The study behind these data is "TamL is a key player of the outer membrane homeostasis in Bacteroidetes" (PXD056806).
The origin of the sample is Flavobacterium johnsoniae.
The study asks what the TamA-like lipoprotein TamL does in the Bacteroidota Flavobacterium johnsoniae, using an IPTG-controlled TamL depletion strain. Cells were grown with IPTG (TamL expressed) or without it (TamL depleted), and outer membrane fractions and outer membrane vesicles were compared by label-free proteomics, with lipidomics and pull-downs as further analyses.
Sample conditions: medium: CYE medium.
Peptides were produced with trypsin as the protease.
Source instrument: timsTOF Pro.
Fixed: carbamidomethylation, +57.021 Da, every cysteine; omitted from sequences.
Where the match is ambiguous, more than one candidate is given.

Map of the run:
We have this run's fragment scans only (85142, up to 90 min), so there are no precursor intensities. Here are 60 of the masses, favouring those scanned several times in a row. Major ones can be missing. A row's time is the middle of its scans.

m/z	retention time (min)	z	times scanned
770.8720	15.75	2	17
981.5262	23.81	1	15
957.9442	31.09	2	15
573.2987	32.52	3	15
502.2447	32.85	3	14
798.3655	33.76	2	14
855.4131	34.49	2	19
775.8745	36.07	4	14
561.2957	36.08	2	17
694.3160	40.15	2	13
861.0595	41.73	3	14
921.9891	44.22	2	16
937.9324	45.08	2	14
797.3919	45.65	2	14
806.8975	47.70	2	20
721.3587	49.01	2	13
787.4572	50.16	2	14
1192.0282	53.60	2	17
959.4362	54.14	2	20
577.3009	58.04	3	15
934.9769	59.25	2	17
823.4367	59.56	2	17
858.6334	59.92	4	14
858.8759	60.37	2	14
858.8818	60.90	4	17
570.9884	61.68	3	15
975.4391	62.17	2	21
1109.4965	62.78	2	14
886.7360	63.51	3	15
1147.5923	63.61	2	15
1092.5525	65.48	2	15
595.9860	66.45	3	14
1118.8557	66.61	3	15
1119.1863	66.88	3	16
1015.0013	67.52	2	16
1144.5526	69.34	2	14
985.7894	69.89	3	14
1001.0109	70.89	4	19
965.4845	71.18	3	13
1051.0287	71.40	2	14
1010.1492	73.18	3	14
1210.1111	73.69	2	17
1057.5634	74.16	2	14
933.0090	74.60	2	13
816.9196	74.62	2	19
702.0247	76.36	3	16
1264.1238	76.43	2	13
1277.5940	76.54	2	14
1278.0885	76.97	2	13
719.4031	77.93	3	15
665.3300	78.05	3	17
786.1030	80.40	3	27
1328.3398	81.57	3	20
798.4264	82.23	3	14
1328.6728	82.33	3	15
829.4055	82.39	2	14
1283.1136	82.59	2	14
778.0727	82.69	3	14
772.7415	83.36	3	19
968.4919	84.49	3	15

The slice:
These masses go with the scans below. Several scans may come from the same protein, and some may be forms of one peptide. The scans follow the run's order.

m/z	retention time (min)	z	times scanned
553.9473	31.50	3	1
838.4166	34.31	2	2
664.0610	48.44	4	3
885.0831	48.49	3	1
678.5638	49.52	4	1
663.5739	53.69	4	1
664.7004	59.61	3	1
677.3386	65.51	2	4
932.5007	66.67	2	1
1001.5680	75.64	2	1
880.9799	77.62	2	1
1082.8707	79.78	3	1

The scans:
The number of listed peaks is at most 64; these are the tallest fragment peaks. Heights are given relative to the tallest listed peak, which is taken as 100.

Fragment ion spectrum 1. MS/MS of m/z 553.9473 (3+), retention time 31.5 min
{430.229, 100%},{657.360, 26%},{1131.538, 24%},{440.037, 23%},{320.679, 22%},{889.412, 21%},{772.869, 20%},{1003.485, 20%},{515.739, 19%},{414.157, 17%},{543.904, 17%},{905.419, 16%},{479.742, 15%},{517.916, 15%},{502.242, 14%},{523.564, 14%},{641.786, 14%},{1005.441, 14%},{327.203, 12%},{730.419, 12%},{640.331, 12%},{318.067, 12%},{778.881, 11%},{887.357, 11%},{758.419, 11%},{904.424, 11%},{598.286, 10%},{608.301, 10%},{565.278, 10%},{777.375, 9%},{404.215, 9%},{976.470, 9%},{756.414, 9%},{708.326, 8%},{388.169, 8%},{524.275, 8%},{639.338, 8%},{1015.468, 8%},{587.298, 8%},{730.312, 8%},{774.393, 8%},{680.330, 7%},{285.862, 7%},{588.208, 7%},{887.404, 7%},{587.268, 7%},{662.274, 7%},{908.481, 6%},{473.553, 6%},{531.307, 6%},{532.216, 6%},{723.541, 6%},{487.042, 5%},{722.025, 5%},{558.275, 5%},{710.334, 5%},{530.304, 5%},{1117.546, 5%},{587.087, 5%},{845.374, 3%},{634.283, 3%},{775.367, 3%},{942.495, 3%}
Putative peptide: IEKDTMGEVQVPADK
Posterior probability: 99%
Alternatives: -
Protein: Fumarate hydratase class II (fumC, A5FAJ1)
Annotation: 327.203 internal-VQV | 430.229 y4 | 502.242 b9 2+ | 587.298 b5 | 639.338 y6-H2O | 640.331 y6-NH3 | 657.360 y6 | 756.414 y7 | 775.367 b7 | 904.424 b8 | 942.495 y9 | 1003.485 b9 | 1131.538 b10

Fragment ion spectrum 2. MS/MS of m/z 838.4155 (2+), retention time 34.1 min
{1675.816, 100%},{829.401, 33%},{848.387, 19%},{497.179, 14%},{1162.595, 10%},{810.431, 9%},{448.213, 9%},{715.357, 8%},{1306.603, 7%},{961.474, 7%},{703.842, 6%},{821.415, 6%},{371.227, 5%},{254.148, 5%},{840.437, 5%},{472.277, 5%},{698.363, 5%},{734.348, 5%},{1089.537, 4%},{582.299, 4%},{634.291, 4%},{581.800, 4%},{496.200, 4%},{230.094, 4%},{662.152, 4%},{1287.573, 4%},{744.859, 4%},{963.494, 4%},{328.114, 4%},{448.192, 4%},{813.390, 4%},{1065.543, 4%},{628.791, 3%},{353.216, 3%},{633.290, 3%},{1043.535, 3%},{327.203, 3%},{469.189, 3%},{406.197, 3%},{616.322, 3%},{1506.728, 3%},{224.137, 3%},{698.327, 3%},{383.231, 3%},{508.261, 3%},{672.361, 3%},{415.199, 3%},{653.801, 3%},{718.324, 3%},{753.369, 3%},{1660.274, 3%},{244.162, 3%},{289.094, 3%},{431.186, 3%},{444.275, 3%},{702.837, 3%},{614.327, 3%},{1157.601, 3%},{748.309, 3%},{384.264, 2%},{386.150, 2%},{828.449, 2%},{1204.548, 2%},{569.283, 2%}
Putative peptide: IEKDTM[+15.9949]GEVQVPADK
Posterior probability: 55%
Alternatives: IEKTDM[+15.9949]GEVQVPADK, 5%; another sequence or form, 40%
These differ by one swap of neighbours.
Protein: Fumarate hydratase class II (fumC, A5FAJ1), if the peptide is right
Annotation, assuming the first: 353.216 b3-H2O | 371.227 b3 | 569.283 b5-H2O | 734.348 b6 | 829.401 parent-H2O 2+ | 1089.537 y10 | 1287.573 y12-H2O | 1675.816 parent

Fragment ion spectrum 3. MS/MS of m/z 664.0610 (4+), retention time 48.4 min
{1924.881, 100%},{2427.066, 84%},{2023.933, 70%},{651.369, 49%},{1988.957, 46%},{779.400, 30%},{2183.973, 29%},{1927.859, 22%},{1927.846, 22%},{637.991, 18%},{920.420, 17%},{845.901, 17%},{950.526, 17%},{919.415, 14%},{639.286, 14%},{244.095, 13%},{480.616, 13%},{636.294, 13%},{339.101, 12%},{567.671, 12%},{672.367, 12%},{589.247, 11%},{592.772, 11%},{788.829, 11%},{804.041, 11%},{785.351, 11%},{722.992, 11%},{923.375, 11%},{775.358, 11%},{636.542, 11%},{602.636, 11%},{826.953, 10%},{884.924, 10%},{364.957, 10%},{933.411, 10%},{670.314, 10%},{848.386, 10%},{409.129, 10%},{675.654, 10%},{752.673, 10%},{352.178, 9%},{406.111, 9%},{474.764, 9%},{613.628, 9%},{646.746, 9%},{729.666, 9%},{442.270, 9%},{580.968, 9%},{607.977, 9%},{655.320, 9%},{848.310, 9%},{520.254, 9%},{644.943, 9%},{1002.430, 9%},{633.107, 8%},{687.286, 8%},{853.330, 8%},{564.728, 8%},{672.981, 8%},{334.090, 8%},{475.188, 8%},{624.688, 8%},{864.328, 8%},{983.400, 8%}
Putative peptide: LLGDACVSFDEHCAQGIEPNHKR
Posterior probability: 90%
Alternatives: -
Protein: Fumarate hydratase class II (fumC, A5FAJ1)
Annotation: 244.095 internal-GDA | 651.369 y5 | 655.320 y11 2+ | 845.901 y14 2+ | 919.415 y15 2+ | 950.526 y8 | 1924.881 y16 | 2023.933 y17 | 2183.973 y18 | 2427.066 y21

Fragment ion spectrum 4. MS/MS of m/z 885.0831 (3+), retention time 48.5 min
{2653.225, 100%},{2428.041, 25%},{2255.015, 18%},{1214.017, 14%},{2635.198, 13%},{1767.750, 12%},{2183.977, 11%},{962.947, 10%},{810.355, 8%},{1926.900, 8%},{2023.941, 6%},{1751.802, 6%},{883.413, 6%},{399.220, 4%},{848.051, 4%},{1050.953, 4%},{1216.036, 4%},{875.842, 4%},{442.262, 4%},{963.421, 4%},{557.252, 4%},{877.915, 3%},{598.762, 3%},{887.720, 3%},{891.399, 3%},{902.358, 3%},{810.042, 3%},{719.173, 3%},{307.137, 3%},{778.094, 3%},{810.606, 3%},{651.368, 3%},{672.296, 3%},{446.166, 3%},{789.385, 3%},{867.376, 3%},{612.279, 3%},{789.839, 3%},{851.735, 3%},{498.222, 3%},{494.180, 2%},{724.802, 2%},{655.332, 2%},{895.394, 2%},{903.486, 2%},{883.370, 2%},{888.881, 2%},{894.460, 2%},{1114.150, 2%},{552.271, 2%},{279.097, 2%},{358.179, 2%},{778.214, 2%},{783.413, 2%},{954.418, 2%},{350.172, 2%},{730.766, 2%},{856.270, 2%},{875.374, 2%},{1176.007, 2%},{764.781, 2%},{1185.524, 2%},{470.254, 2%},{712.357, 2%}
Same neutral mass as scan 3, in a different charge state and at about the same time. Recurring here: scan 3's y5, y11 2+, y17 and y18.
Putative peptide: LLGDACVSFDEHCAQGIEPNHKR
Posterior probability: 90%
Alternatives: -
Protein: Fumarate hydratase class II (fumC, A5FAJ1)
Annotation: 399.220 b4 | 470.254 b5 | 612.279 b6-H2O | 651.368 y5 | 655.332 y11 2+ | 954.418 y16-NH3 2+ | 962.947 y16 2+ | 1176.007 b21 2+ | 1185.524 y20 2+ | 1214.017 y21 2+ | 2023.941 y17 | 2183.977 y18 | 2255.015 y19 | 2653.225 parent

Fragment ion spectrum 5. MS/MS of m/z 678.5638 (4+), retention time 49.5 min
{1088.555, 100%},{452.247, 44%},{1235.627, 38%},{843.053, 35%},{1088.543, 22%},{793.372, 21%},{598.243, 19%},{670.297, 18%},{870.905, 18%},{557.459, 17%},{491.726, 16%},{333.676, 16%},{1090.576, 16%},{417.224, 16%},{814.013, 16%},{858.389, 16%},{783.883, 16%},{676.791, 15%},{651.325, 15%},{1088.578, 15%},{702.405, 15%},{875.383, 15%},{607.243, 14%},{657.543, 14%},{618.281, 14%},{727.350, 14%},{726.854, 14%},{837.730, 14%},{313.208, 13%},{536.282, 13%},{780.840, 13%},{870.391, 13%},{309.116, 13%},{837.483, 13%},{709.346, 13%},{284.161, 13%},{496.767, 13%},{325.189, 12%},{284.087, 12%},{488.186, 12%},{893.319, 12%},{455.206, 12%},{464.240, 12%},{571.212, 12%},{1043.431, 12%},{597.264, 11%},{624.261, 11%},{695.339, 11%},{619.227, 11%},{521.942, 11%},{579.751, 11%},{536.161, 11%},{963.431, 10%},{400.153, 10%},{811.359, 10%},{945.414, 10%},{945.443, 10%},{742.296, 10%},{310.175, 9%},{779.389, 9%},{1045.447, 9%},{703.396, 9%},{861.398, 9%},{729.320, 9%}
Putative peptide: ANDDVNKSQSSNDTFPTGMHIAAYK
Posterior probability: 90%
Alternatives: -
Protein: Fumarate hydratase class II (fumC, A5FAJ1)
Annotation: 284.087 b3-NH3 | 310.175 y2 | 417.224 y7 2+ | 452.247 y4 | 702.405 y6 | 861.398 y16-H2O 2+ | 870.391 y16 2+ | 1088.555 y10 | 1235.627 y11

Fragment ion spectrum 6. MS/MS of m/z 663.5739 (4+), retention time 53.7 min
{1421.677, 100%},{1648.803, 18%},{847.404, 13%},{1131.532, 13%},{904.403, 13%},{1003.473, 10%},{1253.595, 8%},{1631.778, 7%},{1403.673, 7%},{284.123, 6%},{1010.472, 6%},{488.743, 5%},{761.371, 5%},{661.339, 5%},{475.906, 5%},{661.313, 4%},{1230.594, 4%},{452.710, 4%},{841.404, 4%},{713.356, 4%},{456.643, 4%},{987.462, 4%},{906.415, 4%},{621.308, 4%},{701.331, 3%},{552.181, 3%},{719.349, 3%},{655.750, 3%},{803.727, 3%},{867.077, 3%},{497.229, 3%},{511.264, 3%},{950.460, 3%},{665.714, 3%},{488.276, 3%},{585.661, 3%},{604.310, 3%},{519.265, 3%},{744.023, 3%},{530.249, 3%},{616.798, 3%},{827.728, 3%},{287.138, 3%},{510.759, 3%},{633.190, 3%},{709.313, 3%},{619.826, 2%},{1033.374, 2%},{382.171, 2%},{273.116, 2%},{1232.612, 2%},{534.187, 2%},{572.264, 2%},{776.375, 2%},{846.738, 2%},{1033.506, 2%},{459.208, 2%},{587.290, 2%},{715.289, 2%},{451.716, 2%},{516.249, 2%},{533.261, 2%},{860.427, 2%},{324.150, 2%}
Against scan 1, this peptide measures about 991.45 Da heavier. Shared peaks include scan 1's b8, b9 and b10. Moved by the same mass: that scan's y4 to 1421.677 (y12 here), y6 to 1648.803 (y14 here).
Putative peptide: IEKDTMGEVQVPADKYWGAQTER
Posterior probability: 99%
Alternatives: -
Protein: Fumarate hydratase class II (fumC, A5FAJ1)
Annotation: 284.123 internal-PAD | 287.138 y2-NH3 | 452.710 b8 2+ | 497.229 y8-NH3 2+ | 516.249 y4-NH3 | 533.261 y4 | 604.310 y5 | 661.339 y6 | 701.331 b6-NH3 | 803.727 y21 3+ | 846.738 y22 3+ | 847.404 y7 | 904.403 b8 | 987.462 b17-NH3 2+ | 1003.473 b9 | 1010.472 y8 | 1131.532 b10 | 1230.594 b11 | 1253.595 y10 | 1403.673 y12-H2O | 1421.677 y12 | 1631.778 y14-NH3 | 1648.803 y14

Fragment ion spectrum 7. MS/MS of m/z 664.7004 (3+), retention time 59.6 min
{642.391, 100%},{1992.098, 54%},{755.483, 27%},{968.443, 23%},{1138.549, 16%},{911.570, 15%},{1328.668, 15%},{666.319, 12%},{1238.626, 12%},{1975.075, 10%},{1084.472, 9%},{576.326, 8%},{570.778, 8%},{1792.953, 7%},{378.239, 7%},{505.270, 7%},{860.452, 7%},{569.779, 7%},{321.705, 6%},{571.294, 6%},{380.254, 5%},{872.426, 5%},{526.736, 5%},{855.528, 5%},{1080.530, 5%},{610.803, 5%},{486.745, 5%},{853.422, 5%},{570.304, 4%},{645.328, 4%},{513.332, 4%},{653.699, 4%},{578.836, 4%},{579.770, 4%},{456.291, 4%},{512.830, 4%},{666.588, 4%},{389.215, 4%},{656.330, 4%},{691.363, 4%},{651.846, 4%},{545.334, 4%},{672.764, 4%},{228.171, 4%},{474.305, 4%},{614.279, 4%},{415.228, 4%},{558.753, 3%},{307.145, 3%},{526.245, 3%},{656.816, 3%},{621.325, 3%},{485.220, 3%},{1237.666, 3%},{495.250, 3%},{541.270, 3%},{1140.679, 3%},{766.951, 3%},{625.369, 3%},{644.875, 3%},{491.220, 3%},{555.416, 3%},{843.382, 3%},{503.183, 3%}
Putative peptide: KAAAYANYDLGVLPIEKR
Posterior probability: 99%
Alternatives: -
Protein: Fumarate hydratase class II (fumC, A5FAJ1)
Annotation: 321.705 y5 2+ | 378.239 y6 2+ | 415.228 y3-NH3 | 456.291 y8 2+ | 505.270 b5 | 512.830 y9 2+ | 513.332 y9 2+ iso1 | 541.270 b10 2+ | 545.334 y4 | 569.779 b11 2+ | 610.803 b12-NH3 2+ | 625.369 y5-NH3 | 642.391 y5 | 755.483 y6 | 853.422 b8 | 911.570 y8 | 968.443 b9 | 1138.549 b11 | 1792.953 y16 | 1992.098 parent

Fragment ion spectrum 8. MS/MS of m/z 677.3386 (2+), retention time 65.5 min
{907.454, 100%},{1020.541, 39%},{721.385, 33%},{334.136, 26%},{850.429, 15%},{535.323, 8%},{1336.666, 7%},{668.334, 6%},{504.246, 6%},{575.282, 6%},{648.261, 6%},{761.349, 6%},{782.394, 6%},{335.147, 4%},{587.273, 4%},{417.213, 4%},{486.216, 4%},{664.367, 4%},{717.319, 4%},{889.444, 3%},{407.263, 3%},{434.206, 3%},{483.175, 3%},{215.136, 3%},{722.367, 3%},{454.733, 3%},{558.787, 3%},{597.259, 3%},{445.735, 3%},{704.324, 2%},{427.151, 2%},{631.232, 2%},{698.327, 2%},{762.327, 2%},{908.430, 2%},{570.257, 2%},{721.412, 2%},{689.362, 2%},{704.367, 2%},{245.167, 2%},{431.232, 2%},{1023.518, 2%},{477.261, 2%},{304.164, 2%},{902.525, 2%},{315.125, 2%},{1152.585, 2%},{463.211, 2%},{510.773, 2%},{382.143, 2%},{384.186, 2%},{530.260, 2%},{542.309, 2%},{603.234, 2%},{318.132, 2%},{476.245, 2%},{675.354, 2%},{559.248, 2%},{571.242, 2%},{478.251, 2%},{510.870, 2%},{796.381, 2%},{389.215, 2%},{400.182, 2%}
Putative peptide: GFEIGEGEQFIK
Posterior probability: 99%
Alternatives: -
Protein: Fumarate hydratase class II (fumC, A5FAJ1)
Annotation: 334.136 b3 | 389.215 internal-QFI | 407.263 y3 | 417.213 y7-NH3 2+ | 504.246 b5 | 510.773 y9 2+ | 535.323 y4 | 575.282 y10 2+ | 664.367 y5 | 668.334 parent-H2O 2+ | 704.367 y6-NH3 | 721.385 y6 | 850.429 y7 | 889.444 y8-H2O | 907.454 y8 | 1020.541 y9

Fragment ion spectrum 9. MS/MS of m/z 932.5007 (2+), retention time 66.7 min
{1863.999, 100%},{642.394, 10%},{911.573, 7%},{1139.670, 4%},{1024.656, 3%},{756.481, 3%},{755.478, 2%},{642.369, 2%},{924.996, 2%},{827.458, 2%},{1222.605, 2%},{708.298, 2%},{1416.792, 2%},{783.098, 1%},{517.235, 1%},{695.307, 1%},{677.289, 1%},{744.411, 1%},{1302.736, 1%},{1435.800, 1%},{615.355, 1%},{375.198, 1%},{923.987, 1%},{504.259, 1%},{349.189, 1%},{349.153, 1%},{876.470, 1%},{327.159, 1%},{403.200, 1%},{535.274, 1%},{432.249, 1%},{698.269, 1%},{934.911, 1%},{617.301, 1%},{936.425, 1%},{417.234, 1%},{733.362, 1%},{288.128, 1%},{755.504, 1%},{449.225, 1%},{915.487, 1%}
Relative to scan 7, this peptide measures about 128.09 Da lighter. The peaks in common include that scan's y5, y6 and y8.
Putative peptide: AAAYANYDLGVLPIEKR
Posterior probability: 99%
Alternatives: -
Protein: Fumarate hydratase class II (fumC, A5FAJ1)
Annotation: 349.153 internal-YAN | 432.249 y3 | 642.394 y5 | 708.298 b7-NH3 | 744.411 y13 2+ | 755.478 y6 | 911.573 y8 | 923.987 parent-NH3 2+ | 936.425 b9-NH3 | 1024.656 y9 | 1139.670 y10 | 1222.605 b12 | 1302.736 y11 | 1416.792 y12 | 1863.999 parent

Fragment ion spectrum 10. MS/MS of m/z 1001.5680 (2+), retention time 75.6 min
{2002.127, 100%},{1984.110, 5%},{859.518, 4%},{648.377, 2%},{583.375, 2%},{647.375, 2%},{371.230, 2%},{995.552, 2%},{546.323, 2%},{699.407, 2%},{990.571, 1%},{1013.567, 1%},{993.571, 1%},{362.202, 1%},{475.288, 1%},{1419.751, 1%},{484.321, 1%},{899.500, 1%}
Putative peptide: IKELVDNSLMLVTALNTK
Posterior probability: 99%
Alternatives: -
Protein: Fumarate hydratase class II (fumC, A5FAJ1)
Annotation: 362.202 y3 | 371.230 b3 | 475.288 y4 | 484.321 b4 | 546.323 y5 | 583.375 b5 | 647.375 y6 | 859.518 y8 | 899.500 b8 | 990.571 y9 | 995.552 b9-NH3 | 1419.751 y13 | 2002.127 parent

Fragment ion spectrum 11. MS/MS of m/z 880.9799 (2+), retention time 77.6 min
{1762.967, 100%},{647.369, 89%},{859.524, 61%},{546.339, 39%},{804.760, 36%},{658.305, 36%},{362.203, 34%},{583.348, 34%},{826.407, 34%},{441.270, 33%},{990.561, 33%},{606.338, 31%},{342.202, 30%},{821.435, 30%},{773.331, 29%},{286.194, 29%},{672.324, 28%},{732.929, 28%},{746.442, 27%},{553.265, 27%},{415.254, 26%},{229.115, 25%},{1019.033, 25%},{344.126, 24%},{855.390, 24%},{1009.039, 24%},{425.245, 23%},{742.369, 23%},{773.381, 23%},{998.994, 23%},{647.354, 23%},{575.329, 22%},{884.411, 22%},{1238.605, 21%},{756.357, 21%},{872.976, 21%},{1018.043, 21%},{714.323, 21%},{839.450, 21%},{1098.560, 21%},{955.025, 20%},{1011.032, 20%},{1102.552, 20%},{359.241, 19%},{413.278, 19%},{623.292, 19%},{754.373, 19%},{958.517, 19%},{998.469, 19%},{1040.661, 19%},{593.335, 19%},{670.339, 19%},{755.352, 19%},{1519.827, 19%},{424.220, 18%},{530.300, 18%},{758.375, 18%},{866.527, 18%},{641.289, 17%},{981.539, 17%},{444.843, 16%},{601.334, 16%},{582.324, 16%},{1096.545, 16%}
Compared with scan 10, this peptide measures about 241.18 Da lighter. Recurring here: scan 10's y3, y6, y8 and y9. Shifted by that mass: that scan's b5 to 342.202 (b3 here).
Putative peptide: ELVDNSLMLVTALNTK
Posterior probability: 90%
Alternatives: -
Protein: Fumarate hydratase class II (fumC, A5FAJ1)
Annotation: 342.202 b3 | 362.203 y3 | 553.265 b5-H2O | 647.369 y6 | 658.305 b6 | 746.442 y7 | 859.524 y8 | 884.411 b8-H2O | 990.561 y9

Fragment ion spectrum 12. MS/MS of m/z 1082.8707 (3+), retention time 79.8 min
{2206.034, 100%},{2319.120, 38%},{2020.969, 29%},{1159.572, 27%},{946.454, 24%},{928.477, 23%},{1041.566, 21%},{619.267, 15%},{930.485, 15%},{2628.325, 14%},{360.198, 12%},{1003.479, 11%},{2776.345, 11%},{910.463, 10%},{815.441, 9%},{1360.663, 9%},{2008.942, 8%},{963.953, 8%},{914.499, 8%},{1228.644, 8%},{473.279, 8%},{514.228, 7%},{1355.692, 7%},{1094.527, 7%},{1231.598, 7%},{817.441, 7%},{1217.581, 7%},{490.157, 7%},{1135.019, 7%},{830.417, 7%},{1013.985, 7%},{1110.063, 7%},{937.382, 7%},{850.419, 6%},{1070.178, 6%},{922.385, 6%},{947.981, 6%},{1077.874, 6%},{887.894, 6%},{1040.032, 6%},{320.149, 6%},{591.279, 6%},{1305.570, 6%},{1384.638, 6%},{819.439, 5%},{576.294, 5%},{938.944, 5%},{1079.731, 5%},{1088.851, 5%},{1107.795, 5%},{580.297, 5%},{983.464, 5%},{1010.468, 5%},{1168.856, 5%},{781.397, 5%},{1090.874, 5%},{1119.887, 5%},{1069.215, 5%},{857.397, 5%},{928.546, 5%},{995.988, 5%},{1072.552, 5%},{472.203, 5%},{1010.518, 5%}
Putative peptide: LDDQFPLVIWQTGSGTQSNMNVNEVIANR
Posterior probability: 90%
Alternatives: -
Protein: Fumarate hydratase class II (fumC, A5FAJ1)
Annotation: 360.198 y3 | 472.203 b4 | 473.279 y4 | 580.297 y10 2+ | 591.279 a5 | 619.267 b5 | 815.441 y7 | 910.463 b8-H2O | 914.499 y8 | 928.477 b8 | 946.454 y18 2+ | 1010.468 y19 2+ | 1010.518 y9-H2O | 1041.566 b9 | 1094.527 y20-H2O 2+ | 1159.572 y10 | 1355.692 b11 | 1360.663 y12 | 2206.034 y20 | 2319.120 y21 | 2628.325 y24

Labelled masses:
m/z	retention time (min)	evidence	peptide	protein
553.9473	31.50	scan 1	IEKDTMGEVQVPADK	fumC
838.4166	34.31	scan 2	IEKDTM[+15.9949]GEVQVPADK (uncertain)	fumC, if the peptide is right
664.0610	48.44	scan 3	LLGDACVSFDEHCAQGIEPNHKR	fumC
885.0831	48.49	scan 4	LLGDACVSFDEHCAQGIEPNHKR	fumC
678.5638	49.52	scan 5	ANDDVNKSQSSNDTFPTGMHIAAYK	fumC
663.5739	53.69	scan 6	IEKDTMGEVQVPADKYWGAQTER	fumC
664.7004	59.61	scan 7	KAAAYANYDLGVLPIEKR	fumC
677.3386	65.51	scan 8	GFEIGEGEQFIK	fumC
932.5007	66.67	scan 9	AAAYANYDLGVLPIEKR	fumC
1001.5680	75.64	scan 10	IKELVDNSLMLVTALNTK	fumC
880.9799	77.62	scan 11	ELVDNSLMLVTALNTK	fumC
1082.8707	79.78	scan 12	LDDQFPLVIWQTGSGTQSNMNVNEVIANR	fumC

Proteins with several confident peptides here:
- Scans 1, 3, 4, 5, 6, 7, 8, 9, 10, 11 and 12: 10 peptides of Fumarate hydratase class II (fumC, A5FAJ1). These scans cover residues 5-27, 53-70, 85-113, 119-155 and 376-416 of its 461 residues. Scan 2 may belong here too.